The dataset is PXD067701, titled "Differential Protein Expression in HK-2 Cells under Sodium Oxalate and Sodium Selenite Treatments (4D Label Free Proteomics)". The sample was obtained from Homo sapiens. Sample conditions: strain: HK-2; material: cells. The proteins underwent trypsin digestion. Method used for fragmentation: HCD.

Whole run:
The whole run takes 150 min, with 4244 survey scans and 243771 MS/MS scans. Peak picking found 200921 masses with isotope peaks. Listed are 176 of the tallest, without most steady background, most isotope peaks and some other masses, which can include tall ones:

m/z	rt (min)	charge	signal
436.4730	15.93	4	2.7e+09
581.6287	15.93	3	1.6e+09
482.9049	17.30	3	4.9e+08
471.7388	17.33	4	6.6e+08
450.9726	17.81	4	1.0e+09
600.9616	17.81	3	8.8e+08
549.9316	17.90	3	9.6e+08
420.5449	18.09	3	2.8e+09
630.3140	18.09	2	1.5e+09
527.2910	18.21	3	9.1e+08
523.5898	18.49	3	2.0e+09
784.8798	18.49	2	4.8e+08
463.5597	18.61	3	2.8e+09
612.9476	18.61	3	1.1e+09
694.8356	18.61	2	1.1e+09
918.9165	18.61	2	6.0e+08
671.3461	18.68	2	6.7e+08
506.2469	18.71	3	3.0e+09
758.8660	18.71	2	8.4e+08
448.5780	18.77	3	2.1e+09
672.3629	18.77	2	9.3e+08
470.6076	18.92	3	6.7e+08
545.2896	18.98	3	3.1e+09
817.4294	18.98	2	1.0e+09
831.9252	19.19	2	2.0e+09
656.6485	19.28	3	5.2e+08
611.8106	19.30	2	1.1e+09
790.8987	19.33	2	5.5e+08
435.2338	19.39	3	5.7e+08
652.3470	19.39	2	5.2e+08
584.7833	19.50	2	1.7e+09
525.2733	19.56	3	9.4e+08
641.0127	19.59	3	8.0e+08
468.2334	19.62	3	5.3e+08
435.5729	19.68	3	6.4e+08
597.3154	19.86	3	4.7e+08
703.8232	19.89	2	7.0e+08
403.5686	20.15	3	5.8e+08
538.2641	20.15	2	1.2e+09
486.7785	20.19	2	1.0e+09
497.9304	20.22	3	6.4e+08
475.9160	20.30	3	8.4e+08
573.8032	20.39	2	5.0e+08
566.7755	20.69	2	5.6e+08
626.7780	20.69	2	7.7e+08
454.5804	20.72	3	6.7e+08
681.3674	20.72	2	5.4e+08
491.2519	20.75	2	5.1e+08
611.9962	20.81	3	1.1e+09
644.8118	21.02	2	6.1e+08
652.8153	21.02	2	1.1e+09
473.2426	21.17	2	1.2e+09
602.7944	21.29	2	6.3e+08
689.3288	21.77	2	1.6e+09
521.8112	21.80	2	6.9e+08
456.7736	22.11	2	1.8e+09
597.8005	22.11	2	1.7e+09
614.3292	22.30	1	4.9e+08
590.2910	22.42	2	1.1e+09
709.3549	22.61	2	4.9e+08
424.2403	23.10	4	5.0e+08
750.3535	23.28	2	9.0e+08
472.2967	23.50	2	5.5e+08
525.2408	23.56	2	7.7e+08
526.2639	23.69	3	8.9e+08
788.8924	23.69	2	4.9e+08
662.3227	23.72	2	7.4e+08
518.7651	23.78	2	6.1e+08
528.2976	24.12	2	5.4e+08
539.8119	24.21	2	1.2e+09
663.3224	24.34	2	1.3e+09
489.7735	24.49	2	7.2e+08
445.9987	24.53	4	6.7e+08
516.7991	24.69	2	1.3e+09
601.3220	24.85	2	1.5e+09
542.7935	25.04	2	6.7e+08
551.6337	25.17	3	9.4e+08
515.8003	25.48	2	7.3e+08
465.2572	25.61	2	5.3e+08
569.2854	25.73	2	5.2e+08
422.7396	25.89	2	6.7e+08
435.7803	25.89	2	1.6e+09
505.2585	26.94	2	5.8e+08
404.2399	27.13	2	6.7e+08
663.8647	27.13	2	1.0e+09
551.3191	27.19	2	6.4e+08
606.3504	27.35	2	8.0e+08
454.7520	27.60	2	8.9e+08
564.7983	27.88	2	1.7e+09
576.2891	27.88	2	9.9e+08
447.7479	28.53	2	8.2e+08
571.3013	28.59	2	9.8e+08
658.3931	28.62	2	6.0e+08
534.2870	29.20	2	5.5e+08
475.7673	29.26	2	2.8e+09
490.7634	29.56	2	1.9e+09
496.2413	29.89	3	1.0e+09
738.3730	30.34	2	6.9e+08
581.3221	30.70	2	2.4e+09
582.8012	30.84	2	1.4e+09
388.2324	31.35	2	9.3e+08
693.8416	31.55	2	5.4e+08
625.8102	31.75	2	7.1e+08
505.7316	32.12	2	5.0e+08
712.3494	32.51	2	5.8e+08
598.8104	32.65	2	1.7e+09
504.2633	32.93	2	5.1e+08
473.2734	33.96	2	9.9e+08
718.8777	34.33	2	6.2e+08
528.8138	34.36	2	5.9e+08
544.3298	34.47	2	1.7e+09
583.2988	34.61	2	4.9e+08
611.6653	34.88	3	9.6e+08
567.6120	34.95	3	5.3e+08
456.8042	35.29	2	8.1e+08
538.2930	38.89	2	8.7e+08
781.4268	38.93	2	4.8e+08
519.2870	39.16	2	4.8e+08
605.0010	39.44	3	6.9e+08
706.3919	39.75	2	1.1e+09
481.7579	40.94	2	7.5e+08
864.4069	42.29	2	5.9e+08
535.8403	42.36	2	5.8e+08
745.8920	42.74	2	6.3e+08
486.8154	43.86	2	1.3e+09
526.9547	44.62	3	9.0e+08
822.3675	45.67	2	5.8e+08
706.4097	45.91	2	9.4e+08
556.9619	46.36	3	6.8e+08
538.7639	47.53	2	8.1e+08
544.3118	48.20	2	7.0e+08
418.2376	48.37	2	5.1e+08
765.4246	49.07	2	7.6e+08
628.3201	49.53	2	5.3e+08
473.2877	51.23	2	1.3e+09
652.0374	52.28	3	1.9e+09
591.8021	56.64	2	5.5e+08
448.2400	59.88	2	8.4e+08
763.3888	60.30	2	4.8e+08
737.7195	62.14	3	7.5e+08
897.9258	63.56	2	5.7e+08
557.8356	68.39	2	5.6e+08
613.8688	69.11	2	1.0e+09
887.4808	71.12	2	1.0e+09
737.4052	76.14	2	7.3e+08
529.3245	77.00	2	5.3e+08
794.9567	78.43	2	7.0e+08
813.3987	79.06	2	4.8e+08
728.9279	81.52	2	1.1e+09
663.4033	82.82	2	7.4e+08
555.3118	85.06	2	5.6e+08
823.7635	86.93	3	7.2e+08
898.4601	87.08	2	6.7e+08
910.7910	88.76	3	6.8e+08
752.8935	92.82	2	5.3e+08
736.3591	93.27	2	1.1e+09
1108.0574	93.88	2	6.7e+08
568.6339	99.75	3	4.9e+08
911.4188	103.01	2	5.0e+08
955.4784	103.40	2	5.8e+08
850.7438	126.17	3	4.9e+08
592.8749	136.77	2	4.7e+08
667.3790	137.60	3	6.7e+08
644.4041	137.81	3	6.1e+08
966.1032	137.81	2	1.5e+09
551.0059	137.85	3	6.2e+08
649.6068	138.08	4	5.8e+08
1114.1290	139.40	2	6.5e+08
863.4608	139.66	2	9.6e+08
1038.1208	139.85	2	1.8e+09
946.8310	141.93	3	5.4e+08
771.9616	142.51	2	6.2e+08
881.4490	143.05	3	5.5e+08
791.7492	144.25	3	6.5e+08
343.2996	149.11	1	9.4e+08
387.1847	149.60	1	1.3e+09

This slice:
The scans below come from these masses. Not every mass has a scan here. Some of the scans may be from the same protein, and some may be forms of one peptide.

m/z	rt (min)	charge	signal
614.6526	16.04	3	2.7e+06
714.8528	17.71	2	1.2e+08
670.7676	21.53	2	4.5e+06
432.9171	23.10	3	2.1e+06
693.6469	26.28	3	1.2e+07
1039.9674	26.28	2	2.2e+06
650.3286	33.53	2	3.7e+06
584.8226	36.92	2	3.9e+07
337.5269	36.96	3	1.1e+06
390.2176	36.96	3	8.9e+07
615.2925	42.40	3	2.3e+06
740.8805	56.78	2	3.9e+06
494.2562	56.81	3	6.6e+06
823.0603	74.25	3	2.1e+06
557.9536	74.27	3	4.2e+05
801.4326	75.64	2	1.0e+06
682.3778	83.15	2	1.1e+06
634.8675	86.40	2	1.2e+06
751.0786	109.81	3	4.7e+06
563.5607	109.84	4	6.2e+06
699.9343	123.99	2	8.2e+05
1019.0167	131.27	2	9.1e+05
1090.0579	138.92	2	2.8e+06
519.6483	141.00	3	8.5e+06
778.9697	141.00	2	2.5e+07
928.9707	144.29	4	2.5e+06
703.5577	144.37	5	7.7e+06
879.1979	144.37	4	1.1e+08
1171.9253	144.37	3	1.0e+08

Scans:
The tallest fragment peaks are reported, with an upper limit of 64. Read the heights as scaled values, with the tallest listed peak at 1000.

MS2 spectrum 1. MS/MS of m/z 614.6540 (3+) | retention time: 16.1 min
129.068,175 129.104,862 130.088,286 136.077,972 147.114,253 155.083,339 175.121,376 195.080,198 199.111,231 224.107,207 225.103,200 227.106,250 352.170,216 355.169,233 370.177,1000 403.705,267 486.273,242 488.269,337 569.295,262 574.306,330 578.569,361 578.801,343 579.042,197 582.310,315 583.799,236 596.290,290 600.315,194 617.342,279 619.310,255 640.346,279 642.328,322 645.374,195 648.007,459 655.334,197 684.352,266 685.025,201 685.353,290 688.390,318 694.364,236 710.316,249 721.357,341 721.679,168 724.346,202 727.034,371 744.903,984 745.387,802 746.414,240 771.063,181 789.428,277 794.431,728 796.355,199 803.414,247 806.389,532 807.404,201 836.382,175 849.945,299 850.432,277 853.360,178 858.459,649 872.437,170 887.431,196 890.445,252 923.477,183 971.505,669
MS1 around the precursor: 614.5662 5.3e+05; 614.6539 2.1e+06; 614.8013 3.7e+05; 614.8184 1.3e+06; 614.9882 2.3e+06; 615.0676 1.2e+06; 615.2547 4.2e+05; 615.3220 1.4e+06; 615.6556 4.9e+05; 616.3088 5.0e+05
First choice: KTGQAPGYSYTAANK(carb)NK [tentative]
Interpreted peaks: {"y1-H2O": 129.104, "y1-NH3": 130.088, "imm Y": 136.077, "y1": 147.114, "b5": 486.273, "y5-NH3": 600.315, "y5": 617.342, "b7": 640.346, "y7": 789.428, "b8": 803.414, "b9-H2O": 872.437, "b9": 890.445}

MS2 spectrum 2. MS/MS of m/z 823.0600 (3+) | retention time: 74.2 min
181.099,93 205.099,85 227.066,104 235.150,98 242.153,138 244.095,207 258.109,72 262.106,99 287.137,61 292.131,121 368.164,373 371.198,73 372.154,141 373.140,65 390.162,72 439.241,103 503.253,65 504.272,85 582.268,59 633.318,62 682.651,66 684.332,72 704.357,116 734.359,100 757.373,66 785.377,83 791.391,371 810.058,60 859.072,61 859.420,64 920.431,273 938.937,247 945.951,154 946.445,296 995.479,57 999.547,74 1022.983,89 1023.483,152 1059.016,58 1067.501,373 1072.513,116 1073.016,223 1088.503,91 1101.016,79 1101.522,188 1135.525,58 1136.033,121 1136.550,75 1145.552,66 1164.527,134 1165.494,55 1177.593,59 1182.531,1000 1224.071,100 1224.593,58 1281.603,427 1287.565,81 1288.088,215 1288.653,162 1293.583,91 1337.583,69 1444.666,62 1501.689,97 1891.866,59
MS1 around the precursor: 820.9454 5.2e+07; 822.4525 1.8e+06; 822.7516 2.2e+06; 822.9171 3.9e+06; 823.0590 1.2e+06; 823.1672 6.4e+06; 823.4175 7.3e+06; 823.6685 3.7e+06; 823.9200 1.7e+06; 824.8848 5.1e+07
First choice: YQADIPEMLLEGESDEREQSK [tentative]
Interpreted peaks: {"b2": 292.131, "y16^2": 938.937, "y17^2": 995.479, "y19^2": 1088.503, "y10": 1164.527}

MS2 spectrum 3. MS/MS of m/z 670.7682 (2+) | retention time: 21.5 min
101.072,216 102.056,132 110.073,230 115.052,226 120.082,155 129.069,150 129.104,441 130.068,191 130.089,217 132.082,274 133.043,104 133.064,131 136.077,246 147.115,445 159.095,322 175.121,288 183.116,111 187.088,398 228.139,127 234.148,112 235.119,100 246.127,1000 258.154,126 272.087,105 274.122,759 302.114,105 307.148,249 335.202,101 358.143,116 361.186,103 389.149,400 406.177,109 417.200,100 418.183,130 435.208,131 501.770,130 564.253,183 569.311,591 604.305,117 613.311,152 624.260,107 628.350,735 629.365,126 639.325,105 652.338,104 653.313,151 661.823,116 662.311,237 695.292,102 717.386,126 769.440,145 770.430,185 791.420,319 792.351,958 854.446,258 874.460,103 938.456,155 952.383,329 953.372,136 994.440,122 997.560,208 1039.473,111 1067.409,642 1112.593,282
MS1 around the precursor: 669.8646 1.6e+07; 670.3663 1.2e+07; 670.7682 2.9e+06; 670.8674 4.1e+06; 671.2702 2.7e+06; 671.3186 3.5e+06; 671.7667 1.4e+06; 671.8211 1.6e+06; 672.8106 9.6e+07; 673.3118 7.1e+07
First choice: SWDC(cam)PMEQC(cam)K [confident]
Interpreted peaks: {"imm Q": 101.072, "imm E": 102.056, "y1-H2O": 129.104, "y1-NH3": 130.089, "y1": 147.115, "imm W": 159.095, "a2": 246.127, "b2": 274.122, "y2": 307.148, "b3": 389.149, "y3-H2O": 417.200, "y3-NH3": 418.183, "y3": 435.208, "y4": 564.253, "y5": 695.292, "y6": 792.351, "y7": 952.383, "y8": 1067.409}

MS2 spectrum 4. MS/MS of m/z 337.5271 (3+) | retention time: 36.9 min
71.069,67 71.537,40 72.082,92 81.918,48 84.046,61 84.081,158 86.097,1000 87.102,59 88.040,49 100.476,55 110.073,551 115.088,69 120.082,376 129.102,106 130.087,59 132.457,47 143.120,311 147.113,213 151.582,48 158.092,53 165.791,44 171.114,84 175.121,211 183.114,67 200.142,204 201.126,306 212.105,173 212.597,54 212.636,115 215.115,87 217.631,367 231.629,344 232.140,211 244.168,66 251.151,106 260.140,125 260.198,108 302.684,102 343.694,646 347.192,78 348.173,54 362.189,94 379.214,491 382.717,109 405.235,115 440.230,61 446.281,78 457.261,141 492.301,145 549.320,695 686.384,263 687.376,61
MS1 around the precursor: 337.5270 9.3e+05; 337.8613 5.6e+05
First choice: PNLHGLFGR [confident]
Interpreted peaks: {"imm L/I": 86.097, "imm L/I isotope": 87.102, "imm H": 110.073, "imm F": 120.082, "internal GL-CO": 143.120, "y1-NH3": 158.092, "internal GL": 171.114, "y1": 175.121, "b2": 212.105, "y2-NH3": 215.115, "b4^2": 231.629, "y2": 232.140, "internal LH": 251.151, "b5^2": 260.140, "y6^2": 343.694, "y3-NH3": 362.189, "y3": 379.214, "y8^2": 457.261, "y4": 492.301, "y5": 549.320, "y6": 686.384}

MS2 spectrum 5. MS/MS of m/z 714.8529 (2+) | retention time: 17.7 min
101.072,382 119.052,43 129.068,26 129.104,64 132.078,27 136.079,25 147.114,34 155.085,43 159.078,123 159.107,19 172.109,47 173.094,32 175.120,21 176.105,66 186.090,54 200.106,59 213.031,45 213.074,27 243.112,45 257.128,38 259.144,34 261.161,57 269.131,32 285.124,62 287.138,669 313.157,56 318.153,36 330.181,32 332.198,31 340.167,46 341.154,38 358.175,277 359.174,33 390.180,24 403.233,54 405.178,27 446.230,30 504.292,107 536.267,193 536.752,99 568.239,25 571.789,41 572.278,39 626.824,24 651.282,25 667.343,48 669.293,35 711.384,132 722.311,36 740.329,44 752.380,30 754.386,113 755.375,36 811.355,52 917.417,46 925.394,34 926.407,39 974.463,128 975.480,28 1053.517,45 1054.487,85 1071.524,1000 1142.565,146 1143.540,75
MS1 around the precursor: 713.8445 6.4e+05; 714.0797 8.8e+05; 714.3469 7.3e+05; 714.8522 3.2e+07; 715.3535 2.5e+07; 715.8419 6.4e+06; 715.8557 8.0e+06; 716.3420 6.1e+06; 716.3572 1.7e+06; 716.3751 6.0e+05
First choice: TGQAPGYSYTAANK [confident]
Interpreted peaks: {"imm Q": 101.072, "y1-H2O": 129.104, "imm Y": 136.079, "y1": 147.114, "internal PG": 155.085, "b2": 159.078, "internal QA-CO": 172.109, "internal TA": 173.094, "internal GQ": 186.090, "internal QA": 200.106, "internal GQA": 257.128, "a3": 259.144, "y2": 261.161, "b3-H2O": 269.131, "b3": 287.138, "a4": 330.181, "y3": 332.198, "b4-H2O": 340.167, "b4-NH3": 341.154, "b4": 358.175, "y4": 403.233, "y5": 504.292, "y10^2": 536.267, "y11^2": 571.789, "y6": 667.343, "internal PGYSYT": 669.293, "y7": 754.386, "y9": 974.463, "y10-H2O": 1053.517, "y10-NH3": 1054.487, "y10": 1071.524, "y11": 1142.565}

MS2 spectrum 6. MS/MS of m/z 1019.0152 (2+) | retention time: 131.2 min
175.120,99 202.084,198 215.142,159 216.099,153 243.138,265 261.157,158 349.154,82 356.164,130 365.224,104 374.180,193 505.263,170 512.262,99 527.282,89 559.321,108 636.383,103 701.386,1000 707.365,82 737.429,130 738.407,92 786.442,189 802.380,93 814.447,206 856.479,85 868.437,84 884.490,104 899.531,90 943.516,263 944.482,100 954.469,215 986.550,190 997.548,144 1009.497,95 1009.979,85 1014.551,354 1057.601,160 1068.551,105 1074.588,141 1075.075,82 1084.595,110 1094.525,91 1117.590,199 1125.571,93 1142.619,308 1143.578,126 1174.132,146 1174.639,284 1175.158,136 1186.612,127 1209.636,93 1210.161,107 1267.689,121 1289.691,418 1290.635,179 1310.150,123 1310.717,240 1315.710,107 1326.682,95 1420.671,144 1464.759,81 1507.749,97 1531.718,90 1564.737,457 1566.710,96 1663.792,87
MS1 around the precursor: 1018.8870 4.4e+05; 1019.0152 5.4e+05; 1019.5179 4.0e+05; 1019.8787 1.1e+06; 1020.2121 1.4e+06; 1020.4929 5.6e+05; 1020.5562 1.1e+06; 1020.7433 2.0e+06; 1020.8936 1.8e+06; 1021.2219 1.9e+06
First choice: EIMVGSMFQAEIPVGIC(cam)R [confident]
Interpreted peaks: {"y1": 175.120, "a2": 215.142, "b2": 243.138, "b3-H2O": 356.164, "b3": 374.180, "y4": 505.263, "b5-H2O": 512.262, "y6": 701.386, "y8": 943.516, "y9": 1014.551, "b10": 1094.525, "y10-NH3": 1125.571, "y10": 1142.619, "y11": 1289.691, "y13": 1507.749}

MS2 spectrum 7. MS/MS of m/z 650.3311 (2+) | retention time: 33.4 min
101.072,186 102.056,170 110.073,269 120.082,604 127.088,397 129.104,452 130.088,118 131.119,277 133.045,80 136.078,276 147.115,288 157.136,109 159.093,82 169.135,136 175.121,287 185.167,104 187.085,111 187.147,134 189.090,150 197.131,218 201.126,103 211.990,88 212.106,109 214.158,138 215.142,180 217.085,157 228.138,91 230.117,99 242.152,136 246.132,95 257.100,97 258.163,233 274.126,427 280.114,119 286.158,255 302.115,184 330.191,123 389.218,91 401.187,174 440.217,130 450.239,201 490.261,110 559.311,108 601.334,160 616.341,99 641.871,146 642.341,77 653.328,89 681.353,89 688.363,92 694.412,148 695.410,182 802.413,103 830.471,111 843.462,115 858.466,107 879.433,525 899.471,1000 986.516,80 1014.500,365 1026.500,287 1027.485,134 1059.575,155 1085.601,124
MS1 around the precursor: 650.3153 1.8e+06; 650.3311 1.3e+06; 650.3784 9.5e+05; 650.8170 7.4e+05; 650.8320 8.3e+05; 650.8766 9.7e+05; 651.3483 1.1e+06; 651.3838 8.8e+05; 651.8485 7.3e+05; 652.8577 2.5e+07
First choice: VWDPNSPLTDR [confident]
Interpreted peaks: {"imm W": 159.093, "y1": 175.121, "a2": 258.163, "b2": 286.158, "b3": 401.187, "y8^2": 450.239, "y5": 601.334, "y6": 688.363, "y7": 802.413, "y8": 899.471, "y9": 1014.500}

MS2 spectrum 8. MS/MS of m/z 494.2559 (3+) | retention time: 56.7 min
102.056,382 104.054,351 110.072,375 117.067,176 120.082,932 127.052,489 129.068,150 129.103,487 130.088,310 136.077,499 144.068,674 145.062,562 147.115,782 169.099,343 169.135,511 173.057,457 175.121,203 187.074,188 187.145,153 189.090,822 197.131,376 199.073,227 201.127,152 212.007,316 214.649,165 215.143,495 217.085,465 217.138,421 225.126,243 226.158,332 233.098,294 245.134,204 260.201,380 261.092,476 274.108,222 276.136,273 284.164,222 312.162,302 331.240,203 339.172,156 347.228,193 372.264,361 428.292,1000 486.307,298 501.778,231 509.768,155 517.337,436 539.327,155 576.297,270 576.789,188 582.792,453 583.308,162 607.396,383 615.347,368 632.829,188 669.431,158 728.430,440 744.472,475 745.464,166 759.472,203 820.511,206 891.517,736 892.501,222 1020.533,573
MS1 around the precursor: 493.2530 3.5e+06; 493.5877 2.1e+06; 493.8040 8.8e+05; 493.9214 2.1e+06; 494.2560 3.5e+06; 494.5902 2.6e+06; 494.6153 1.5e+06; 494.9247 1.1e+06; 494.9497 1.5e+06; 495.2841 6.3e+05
First choice: DTLMEYLENPKK [confident]
Interpreted peaks: {"imm E": 102.056, "imm M": 104.054, "y1-H2O": 129.103, "y1-NH3": 130.088, "imm Y": 136.077, "y1": 147.115, "a2": 189.090, "b2-H2O": 199.073, "b2": 217.085, "b3-H2O": 312.162, "y3": 372.264, "y4": 486.307, "y8-H2O^2": 501.778, "y9^2": 576.297, "y5": 615.347, "y10^2": 632.829, "y6": 728.430, "y7": 891.517, "y8": 1020.533}

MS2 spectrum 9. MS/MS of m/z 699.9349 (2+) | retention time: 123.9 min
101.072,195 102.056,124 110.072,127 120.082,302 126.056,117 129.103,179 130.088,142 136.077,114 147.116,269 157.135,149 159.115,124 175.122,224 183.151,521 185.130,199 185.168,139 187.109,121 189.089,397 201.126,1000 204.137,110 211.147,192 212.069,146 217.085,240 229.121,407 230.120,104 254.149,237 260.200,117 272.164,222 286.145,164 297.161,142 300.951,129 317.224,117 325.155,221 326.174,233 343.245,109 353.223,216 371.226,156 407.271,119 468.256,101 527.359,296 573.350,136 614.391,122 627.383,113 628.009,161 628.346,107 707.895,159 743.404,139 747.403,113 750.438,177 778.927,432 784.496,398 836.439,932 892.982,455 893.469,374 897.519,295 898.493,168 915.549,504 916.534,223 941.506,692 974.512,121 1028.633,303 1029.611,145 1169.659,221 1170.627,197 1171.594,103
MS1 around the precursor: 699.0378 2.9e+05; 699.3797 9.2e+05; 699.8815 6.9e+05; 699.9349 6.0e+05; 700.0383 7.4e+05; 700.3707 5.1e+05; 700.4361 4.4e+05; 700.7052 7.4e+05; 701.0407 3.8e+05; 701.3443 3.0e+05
First choice: LASVIMGLSPILGK [confident]
Interpreted peaks: {"y1-H2O": 129.103, "y1-NH3": 130.088, "y1": 147.116, "a2": 157.135, "b2": 185.130, "y2-NH3": 187.109, "y2": 204.137, "b3-H2O": 254.149, "b3": 272.164, "y3": 317.224, "b4-H2O": 353.223, "b4": 371.226, "y5": 527.359, "y6": 614.391, "y8": 784.496, "y9-H2O": 897.519, "y9-NH3": 898.493, "y9": 915.549, "y10": 1028.633}

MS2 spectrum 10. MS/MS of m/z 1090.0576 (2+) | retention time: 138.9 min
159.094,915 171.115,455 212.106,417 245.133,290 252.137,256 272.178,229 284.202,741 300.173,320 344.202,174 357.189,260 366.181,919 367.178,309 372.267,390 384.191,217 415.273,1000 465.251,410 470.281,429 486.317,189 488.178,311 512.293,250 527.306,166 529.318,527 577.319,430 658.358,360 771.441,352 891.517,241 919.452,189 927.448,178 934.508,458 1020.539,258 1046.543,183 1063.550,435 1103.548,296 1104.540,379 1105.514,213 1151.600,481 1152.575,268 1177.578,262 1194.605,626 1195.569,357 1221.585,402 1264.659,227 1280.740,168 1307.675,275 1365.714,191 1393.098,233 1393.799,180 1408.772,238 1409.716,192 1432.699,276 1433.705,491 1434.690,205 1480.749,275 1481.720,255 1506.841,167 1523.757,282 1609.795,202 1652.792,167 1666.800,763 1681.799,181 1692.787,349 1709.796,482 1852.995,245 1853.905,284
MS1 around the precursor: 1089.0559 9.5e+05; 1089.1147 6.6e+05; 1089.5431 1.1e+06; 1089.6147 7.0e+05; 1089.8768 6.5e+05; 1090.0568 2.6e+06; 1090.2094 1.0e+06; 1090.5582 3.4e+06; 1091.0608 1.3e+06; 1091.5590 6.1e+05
First choice: GIIWGEDTLMEYLENPK(carb)K [fairly confident] or GIIWGEDTLMEYLENPKK(carb) [doubtful]
Too few site-determining ions to place the modification firmly.
Interpreted peaks (best match): {"imm W": 159.094, "b2": 171.115, "b3": 284.202, "y3": 415.273, "b4": 470.281, "y4-NH3": 512.293, "b5": 527.306, "y4": 529.318, "y5": 658.358, "y6": 771.441, "y7": 934.508, "y8-NH3": 1046.543, "y8": 1063.550, "y9-NH3": 1177.578, "y9": 1194.605, "y10": 1307.675, "y12": 1523.757, "y13": 1652.792, "y14-NH3": 1692.787, "y14": 1709.796}

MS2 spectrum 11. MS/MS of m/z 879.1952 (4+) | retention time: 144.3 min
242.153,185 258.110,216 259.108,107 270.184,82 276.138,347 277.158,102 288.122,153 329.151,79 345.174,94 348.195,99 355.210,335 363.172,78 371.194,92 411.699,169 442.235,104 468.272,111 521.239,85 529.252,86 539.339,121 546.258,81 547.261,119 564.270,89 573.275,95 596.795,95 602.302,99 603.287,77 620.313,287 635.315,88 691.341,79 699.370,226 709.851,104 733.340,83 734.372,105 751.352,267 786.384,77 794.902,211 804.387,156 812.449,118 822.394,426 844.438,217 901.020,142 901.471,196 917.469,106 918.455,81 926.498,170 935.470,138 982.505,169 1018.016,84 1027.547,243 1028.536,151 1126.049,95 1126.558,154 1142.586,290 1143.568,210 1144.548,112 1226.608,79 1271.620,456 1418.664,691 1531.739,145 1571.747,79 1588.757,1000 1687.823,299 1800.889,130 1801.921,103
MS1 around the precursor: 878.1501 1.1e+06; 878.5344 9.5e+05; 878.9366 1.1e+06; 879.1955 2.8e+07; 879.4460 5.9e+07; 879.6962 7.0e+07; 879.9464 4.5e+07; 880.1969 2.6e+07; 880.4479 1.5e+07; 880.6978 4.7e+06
First choice: FQSSAVMALQEASEAYLVGLFEDTNLC(cam)AIHAK [confident]
Interpreted peaks: {"internal LQ": 242.153, "internal QE": 258.110, "b2-NH3": 259.108, "internal LVG": 270.184, "b2": 276.138, "internal YL": 277.158, "internal EAS": 288.122, "internal QEA": 329.151, "internal AYL": 348.195, "y3": 355.210, "b3": 363.172, "internal LQE": 371.194, "internal ALQE": 442.235, "b5": 521.239, "y5": 539.339, "b6-H2O": 602.302, "b6-NH3": 603.287, "b6": 620.313, "y6": 699.370, "y12^2": 709.851, "b7-H2O": 733.340, "b7": 751.352, "y14-NH3^2": 786.384, "y14^2": 794.902, "b8-H2O": 804.387, "y7": 812.449, "b8": 822.394, "y15^2": 844.438, "b9-H2O": 917.469, "b9-NH3": 918.455, "y8": 926.498, "b9": 935.470, "y17^2": 982.505, "y18^2": 1018.016, "y9": 1027.547, "y20^2": 1126.049, "y20^2 isotope": 1126.558, "y10": 1142.586, "y11": 1271.620, "y12": 1418.664, "y13": 1531.739, "y14-NH3": 1571.747, "y14": 1588.757, "y15": 1687.823}

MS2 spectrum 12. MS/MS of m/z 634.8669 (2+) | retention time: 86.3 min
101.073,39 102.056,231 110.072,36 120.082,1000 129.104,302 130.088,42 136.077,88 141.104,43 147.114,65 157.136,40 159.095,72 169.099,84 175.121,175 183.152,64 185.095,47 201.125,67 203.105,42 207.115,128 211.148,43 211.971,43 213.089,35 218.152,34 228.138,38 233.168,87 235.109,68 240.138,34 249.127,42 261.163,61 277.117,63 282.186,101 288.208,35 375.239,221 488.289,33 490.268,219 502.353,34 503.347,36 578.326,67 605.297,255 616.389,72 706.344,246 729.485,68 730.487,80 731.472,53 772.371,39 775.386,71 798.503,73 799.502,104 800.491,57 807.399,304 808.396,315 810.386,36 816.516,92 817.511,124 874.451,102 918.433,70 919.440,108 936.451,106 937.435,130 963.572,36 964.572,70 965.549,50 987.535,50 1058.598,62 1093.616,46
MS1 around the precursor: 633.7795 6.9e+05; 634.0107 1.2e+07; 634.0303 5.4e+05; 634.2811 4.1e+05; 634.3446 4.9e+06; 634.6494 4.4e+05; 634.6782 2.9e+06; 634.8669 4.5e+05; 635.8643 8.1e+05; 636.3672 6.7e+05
First choice: LPAIVELAEDAK [fairly confident]
Interpreted peaks: {"imm E": 102.056, "y1-H2O": 129.104, "y1-NH3": 130.088, "y1": 147.114, "a2": 183.152, "y2-NH3": 201.125, "b2": 211.148, "y2": 218.152, "b3": 282.186, "y11^2": 578.326, "y7": 775.386, "y8": 874.451, "y9": 987.535, "y10": 1058.598}

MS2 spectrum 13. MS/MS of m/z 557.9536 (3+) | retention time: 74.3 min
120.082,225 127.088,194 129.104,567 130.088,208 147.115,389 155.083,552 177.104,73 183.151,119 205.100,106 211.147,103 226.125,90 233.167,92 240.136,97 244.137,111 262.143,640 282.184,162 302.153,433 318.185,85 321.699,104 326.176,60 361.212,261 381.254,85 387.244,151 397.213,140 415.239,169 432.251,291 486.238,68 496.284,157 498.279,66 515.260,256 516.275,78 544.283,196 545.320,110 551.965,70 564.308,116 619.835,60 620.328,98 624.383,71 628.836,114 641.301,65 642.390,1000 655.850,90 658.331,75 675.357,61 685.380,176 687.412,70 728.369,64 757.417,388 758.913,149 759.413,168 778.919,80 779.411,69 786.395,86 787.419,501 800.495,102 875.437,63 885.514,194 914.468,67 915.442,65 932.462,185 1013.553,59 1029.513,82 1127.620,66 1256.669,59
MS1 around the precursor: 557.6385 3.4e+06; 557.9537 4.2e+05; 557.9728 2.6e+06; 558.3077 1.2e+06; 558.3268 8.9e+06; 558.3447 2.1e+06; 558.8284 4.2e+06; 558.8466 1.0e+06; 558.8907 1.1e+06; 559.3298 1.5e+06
First choice: NELMAVRSKYSEDK via the M+2 peak [doubtful]
Interpreted peaks: {"y1-H2O": 129.104, "y1-NH3": 130.088, "y1": 147.115, "y2": 262.143, "b6-NH3": 641.301, "b6": 658.331}

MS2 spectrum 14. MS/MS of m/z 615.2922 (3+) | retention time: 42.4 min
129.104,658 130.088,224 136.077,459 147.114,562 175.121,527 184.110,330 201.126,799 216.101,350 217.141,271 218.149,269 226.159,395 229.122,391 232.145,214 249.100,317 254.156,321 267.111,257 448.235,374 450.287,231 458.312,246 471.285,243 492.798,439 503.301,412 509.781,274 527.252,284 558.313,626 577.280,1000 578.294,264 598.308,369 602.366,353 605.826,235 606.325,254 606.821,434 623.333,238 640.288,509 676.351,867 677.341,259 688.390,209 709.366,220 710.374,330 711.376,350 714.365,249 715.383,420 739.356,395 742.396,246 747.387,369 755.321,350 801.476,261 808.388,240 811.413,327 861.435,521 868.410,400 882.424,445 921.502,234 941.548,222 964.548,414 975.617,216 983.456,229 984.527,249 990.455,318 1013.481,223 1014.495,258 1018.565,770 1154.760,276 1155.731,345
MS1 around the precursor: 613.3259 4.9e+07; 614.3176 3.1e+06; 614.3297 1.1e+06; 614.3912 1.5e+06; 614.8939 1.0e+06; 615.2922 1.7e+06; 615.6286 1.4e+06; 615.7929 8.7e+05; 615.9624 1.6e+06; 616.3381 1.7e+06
First choice: DPRPC(cam)EVENAVESWR [confident]
Interpreted peaks: {"y1": 175.121, "y3": 448.235, "y4": 577.280, "y5": 676.351, "y6": 747.387, "b6": 755.321, "y7": 861.435}

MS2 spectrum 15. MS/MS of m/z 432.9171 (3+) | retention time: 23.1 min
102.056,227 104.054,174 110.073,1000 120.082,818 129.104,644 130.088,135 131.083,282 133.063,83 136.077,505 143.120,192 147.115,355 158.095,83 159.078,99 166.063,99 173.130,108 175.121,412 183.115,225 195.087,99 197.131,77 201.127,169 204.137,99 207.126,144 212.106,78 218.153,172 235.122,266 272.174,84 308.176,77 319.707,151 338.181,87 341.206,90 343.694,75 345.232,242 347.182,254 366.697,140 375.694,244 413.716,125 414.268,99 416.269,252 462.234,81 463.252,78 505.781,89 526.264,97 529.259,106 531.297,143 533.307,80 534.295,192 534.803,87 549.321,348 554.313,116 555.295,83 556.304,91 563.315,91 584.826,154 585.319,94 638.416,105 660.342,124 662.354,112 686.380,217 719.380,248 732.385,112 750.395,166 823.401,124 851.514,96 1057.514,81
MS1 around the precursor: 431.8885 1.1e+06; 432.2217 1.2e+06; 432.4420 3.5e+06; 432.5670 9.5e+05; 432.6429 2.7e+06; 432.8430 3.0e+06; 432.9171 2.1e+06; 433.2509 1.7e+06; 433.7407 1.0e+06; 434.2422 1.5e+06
Compared with scan 4, this peptide measures about 286.17 Da heavier. Recurring here: scan 4's y1, y5, y6 and y6^2.
First choice: KTGPNLHGLFGR [confident]
Interpreted peaks: {"imm H": 110.073, "imm F": 120.082, "y1-NH3": 158.095, "y1": 175.121, "internal LHG": 308.176, "y6^2": 343.694, "y9^2": 505.781, "b10^2": 533.307, "y10^2": 534.295, "y5": 549.321, "y11^2": 584.826, "y6": 686.380}

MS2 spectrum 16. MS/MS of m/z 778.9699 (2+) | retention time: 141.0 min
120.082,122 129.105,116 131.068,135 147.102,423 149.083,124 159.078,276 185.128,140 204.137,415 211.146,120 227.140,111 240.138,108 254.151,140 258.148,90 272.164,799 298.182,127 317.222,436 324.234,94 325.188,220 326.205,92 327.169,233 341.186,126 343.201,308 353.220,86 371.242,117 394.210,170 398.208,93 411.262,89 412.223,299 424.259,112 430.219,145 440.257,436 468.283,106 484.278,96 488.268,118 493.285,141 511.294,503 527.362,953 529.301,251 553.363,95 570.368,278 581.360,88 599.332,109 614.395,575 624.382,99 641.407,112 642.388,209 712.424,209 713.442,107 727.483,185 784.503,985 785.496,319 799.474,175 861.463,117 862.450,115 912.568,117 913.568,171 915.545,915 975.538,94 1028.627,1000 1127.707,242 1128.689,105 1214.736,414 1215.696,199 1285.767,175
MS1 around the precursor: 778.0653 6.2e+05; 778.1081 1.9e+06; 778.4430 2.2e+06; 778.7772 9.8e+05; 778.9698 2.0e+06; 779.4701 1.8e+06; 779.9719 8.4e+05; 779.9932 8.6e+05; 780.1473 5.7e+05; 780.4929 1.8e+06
Against scan 9, the neutral mass is about 158.07 Da heavier. Shared peaks include that scan's y2, y3, y5, y6, y8, y9 and y10. Moved by the same mass: that scan's b2 to 343.201 (b4 here), b4 to 529.301 (b6 here).
First choice: SALASVIMGLSPILGK [confident]
Interpreted peaks: {"y1-H2O": 129.105, "b2": 159.078, "y2": 204.137, "internal PI": 211.146, "internal ASV-H2O": 240.138, "b3-H2O": 254.151, "internal ASV": 258.148, "b3": 272.164, "internal LSP": 298.182, "y3": 317.222, "internal PIL": 324.234, "b4-H2O": 325.188, "b4": 343.201, "internal LSPI": 411.262, "b5-H2O": 412.223, "b6-H2O": 511.294, "y5": 527.362, "b6": 529.301, "y6": 614.395, "b7-H2O": 624.382, "b7": 642.388, "y7": 727.483, "y8": 784.503, "y9": 915.545, "y10": 1028.627, "y11": 1127.707, "y12": 1214.736, "y13": 1285.767}

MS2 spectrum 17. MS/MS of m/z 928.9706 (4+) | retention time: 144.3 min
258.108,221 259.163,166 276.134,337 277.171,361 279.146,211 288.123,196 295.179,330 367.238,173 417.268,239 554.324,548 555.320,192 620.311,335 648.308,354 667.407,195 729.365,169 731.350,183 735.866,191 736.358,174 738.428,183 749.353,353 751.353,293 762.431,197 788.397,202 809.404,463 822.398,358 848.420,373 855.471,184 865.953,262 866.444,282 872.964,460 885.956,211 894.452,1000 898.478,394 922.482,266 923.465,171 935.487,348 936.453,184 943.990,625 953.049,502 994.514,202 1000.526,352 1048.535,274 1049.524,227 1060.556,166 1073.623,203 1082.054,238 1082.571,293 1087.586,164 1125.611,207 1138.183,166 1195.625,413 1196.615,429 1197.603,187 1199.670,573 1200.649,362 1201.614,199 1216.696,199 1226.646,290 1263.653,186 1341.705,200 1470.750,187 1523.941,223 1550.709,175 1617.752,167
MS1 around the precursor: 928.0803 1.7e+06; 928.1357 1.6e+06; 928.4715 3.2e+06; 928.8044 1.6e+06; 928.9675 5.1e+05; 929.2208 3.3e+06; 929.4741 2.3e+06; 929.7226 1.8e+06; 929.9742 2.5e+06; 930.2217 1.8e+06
Against scan 11, this peptide measures about 199.10 Da heavier. Recurring here: that scan's b2, b6, b7, b8 and b9. Shifted by that mass: scan 11's y3 to 554.324 (y4 here), y5 to 738.428 (y6 here), y6 to 898.478 (y7 here), y8 to 1125.611 (y9 here), y9 to 1226.646 (y10 here).
First choice: FQSSAVMALQEASEAYLVGLFEDTNLC(cam)AIHAK(carb)R [leaning]
Interpreted peaks: {"b2": 276.134, "internal EAS": 288.123, "y3": 417.268, "y4": 554.324, "b6": 620.311, "y5": 667.407, "y12^2": 735.866, "y6": 738.428, "b7": 751.353, "y20^3": 788.397, "y13^2": 809.404, "b8": 822.398, "y14^2": 865.953, "y15-NH3^2": 885.956, "y15^2": 894.452, "y7": 898.478, "b9": 935.487, "y16^2": 943.990, "y8-NH3": 994.514, "y17^2": 1000.526, "y18^2": 1082.054, "y9": 1125.611, "y10": 1226.646, "y11": 1341.705, "y12": 1470.750, "b15": 1550.709, "y13": 1617.752}

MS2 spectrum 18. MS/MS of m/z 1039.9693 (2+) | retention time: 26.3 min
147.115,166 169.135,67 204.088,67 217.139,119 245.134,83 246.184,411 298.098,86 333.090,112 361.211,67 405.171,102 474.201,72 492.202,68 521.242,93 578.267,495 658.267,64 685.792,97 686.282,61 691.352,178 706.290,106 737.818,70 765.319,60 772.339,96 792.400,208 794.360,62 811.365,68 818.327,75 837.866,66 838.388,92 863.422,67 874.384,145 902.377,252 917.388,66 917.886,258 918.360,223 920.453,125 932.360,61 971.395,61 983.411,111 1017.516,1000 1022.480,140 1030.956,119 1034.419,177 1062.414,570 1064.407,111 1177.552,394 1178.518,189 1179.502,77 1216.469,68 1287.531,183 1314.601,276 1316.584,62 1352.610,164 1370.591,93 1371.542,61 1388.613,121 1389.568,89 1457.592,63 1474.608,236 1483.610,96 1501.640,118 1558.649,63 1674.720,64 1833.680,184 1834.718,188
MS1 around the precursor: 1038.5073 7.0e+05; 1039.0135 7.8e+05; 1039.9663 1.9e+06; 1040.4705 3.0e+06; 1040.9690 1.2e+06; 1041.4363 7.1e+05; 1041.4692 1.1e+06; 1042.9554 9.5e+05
First choice: LMC(cam)SLC(cam)HC(cam)PGATIGC(cam)DVK [confident]
Interpreted peaks: {"y1": 147.115, "a2": 217.139, "b2": 245.134, "y2": 246.184, "internal C(cam)H": 298.098, "internal GC(cam)D": 333.090, "y3": 361.211, "b3": 405.171, "b4": 492.202, "y4": 521.242, "y5": 578.267, "b12-H2O^2": 685.792, "y6": 691.352, "y13^2": 737.818, "b6": 765.319, "y7": 792.400, "y14^2": 794.360, "y15^2": 837.866, "y8": 863.422, "a7": 874.384, "b7": 902.377, "b16^2": 917.388, "y16^2": 917.886, "y9": 920.453, "y17^2": 983.411, "y10": 1017.516, "parent-H2O^2": 1030.956, "b8": 1062.414, "y11": 1177.552, "b10": 1216.469, "b11": 1287.531, "y12": 1314.601, "y13-NH3": 1457.592, "y13": 1474.608, "b13-H2O": 1483.610, "b13": 1501.640, "b14": 1558.649, "y15": 1674.720}

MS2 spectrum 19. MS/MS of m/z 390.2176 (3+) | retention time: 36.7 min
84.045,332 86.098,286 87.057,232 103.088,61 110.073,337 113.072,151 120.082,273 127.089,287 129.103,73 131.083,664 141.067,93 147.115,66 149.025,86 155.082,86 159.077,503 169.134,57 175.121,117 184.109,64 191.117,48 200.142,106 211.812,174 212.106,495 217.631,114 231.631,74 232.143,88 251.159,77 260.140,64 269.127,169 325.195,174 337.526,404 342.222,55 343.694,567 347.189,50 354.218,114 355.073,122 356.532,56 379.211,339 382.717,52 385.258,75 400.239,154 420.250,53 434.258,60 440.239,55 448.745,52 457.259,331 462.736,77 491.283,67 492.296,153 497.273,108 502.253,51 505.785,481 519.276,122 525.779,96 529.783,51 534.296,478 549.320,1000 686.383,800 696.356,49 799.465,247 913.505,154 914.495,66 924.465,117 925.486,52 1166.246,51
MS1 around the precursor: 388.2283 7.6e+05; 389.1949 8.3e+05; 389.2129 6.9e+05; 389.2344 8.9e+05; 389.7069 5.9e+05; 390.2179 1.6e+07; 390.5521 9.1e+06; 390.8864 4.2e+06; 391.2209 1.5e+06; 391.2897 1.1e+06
Relative to scan 15, the neutral mass is about 128.10 Da lighter. Recurring here: scan 15's y1, y5, y6, y6^2, y9^2 and y10^2.
First choice: TGPNLHGLFGR [confident]
Interpreted peaks: {"imm L/I": 86.098, "imm N": 87.057, "imm H": 110.073, "imm F": 120.082, "internal GP-CO": 127.089, "a2": 131.083, "b2-H2O": 141.067, "internal GP": 155.082, "b2": 159.077, "y1": 175.121, "internal PN-CO": 184.109, "internal PN": 212.106, "y2": 232.143, "internal GPN": 269.127, "y9^3": 337.526, "y6^2": 343.694, "y10^3": 356.532, "y3": 379.211, "y7^2": 400.239, "y8-NH3^2": 448.745, "y8^2": 457.259, "y4": 492.296, "y9-NH3^2": 497.273, "y9^2": 505.785, "internal PNLHG": 519.276, "y10-NH3^2": 525.779, "y10^2": 534.296, "y5": 549.320, "y6": 686.383, "y7": 799.465, "y8": 913.505}

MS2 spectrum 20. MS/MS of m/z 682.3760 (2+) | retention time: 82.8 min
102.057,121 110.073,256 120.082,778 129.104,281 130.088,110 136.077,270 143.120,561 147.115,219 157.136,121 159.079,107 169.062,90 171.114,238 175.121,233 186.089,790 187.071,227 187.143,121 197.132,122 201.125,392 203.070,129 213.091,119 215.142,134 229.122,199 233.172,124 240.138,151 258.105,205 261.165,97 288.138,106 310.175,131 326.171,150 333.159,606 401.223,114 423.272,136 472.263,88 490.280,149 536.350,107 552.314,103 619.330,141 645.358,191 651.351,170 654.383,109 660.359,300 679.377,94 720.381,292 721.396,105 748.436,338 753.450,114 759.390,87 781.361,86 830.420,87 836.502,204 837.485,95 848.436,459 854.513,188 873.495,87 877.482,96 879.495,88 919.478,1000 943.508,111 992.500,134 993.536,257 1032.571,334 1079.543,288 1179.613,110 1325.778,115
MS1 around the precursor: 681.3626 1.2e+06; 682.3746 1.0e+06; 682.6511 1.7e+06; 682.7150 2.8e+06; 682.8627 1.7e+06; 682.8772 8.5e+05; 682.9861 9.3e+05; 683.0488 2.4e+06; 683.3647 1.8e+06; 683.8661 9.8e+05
First choice: DAAINSLVEIYR [fairly confident]
Interpreted peaks: {"imm Y": 136.077, "a2": 159.079, "b2-H2O": 169.062, "y1": 175.121, "b2": 187.071, "b3": 258.105, "y5": 679.377, "y7": 879.495, "y8": 993.536}

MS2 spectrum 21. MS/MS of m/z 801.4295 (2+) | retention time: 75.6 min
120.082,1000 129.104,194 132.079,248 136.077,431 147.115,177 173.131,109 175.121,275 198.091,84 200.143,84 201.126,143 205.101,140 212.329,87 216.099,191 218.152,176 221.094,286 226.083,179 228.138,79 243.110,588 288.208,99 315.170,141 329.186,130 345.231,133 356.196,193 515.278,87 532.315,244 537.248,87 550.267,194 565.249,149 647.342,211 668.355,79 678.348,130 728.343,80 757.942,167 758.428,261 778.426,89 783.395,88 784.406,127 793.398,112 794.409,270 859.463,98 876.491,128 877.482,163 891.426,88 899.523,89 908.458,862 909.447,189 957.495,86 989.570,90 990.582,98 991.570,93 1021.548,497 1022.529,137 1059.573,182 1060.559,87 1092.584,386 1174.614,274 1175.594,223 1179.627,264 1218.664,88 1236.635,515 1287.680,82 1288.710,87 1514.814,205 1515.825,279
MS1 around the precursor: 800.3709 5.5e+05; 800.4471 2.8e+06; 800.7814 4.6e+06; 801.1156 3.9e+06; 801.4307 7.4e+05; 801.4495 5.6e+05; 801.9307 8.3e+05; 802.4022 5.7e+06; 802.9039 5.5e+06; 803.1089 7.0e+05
First choice: ISNLDC(cam)VNEVIGIR [fairly confident]
Interpreted peaks: {"a2": 173.131, "y1": 175.121, "b2": 201.126, "y2": 288.208, "b3": 315.170, "y3": 345.231, "y9": 1059.573, "y10": 1174.614, "y11": 1287.680}

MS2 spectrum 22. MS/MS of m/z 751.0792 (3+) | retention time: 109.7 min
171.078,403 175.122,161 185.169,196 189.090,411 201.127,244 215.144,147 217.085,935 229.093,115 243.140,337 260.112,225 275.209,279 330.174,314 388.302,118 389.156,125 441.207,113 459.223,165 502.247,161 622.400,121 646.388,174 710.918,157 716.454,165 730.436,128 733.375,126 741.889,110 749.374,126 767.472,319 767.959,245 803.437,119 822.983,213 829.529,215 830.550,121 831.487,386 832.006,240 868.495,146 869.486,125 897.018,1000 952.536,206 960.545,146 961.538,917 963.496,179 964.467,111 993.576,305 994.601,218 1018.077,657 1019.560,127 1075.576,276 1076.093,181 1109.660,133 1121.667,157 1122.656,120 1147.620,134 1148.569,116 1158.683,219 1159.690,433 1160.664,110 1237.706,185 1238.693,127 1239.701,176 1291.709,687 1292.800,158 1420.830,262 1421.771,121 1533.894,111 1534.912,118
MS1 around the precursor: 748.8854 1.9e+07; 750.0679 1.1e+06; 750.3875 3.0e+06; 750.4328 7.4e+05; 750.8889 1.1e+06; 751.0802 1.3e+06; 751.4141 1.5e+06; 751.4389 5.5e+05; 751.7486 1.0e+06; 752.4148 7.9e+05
First choice: TDLEMQIEGLKEELAYLKK [confident]
Interpreted peaks: {"a2": 189.090, "b2": 217.085, "y2": 275.209, "b3": 330.174, "y3": 388.302, "internal EMQ": 389.156, "b4-H2O": 441.207, "b4": 459.223, "y5": 622.400, "y11^2": 646.388, "y12^2": 710.918, "y13^2": 767.472, "y14-NH3^2": 822.983, "y14^2": 831.487, "y15^2": 897.018, "y16-H2O^2": 952.536, "y16^2": 961.538, "y8": 993.576, "y17^2": 1018.077, "y18^2": 1075.576, "y9": 1121.667, "y12": 1420.830, "y13": 1533.894}

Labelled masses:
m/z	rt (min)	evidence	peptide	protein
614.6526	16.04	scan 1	KTGQAPGYSYTAANK(carb)NK (only a guess)	CYCS, if the peptide is right
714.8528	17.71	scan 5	TGQAPGYSYTAANK	CYCS
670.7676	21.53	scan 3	SWDC(cam)PMEQC(cam)K	CD58
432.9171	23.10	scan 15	KTGPNLHGLFGR	CYCS
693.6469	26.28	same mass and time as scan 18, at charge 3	LMC(cam)SLC(cam)HC(cam)PGATIGC(cam)DVK	PHF6
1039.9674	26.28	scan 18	LMC(cam)SLC(cam)HC(cam)PGATIGC(cam)DVK	PHF6
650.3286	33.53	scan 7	VWDPNSPLTDR	MTA3
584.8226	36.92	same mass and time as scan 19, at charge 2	TGPNLHGLFGR	CYCS
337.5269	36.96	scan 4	PNLHGLFGR	CYCS
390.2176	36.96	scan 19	TGPNLHGLFGR	CYCS
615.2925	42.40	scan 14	DPRPC(cam)EVENAVESWR	CAPZA2
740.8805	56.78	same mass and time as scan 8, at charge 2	DTLMEYLENPKK	CYCS
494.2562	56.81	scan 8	DTLMEYLENPKK	CYCS
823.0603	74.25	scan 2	YQADIPEMLLEGESDEREQSK (uncertain)	MTA3, if the peptide is right
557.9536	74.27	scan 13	NELMAVRSKYSEDK via the M+2 peak (only a guess)	GCC2, if the peptide is right
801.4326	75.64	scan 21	ISNLDC(cam)VNEVIGIR	PPP2R1A (or a close relative)
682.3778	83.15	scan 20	DAAINSLVEIYR	CLASP1
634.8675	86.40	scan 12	LPAIVELAEDAK	PPP2R1A (or a close relative)
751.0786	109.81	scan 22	TDLEMQIEGLKEELAYLKK	KRT19 (or a close relative)
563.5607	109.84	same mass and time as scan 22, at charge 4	TDLEMQIEGLKEELAYLKK	KRT19 (or a close relative)
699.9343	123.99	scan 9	LASVIMGLSPILGK	PPP2R1A
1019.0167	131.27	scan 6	EIMVGSMFQAEIPVGIC(cam)R	MIER1
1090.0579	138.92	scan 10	GIIWGEDTLMEYLENPK(carb)K (site uncertain)	CYCS
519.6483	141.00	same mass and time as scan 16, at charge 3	SALASVIMGLSPILGK	PPP2R1A
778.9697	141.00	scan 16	SALASVIMGLSPILGK	PPP2R1A
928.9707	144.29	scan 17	FQSSAVMALQEASEAYLVGLFEDTNLC(cam)AIHAK(carb)R (uncertain)	H3C15, if the peptide is right
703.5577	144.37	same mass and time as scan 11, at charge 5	FQSSAVMALQEASEAYLVGLFEDTNLC(cam)AIHAK	H3C15
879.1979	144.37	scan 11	FQSSAVMALQEASEAYLVGLFEDTNLC(cam)AIHAK	H3C15
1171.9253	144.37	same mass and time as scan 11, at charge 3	FQSSAVMALQEASEAYLVGLFEDTNLC(cam)AIHAK	H3C15

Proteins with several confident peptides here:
- Scans 4, 5, 8, 10, 15 and 19: 6 peptides of Cytochrome c (CYCS, P99999). These scans cover residues 28-39, 41-54 and 57-74 of its 105 residues. Scan 1 may belong here too.
- Scans 9, 12, 16 and 21: 4 peptides of Serine/threonine-protein phosphatase 2A 65 kDa regulatory subunit A alpha isoform (PPP2R1A, P30153). These scans cover residues 343-358, 385-398 and 405-416 of its 589 residues. 2 of the peptides could also come from a close relative.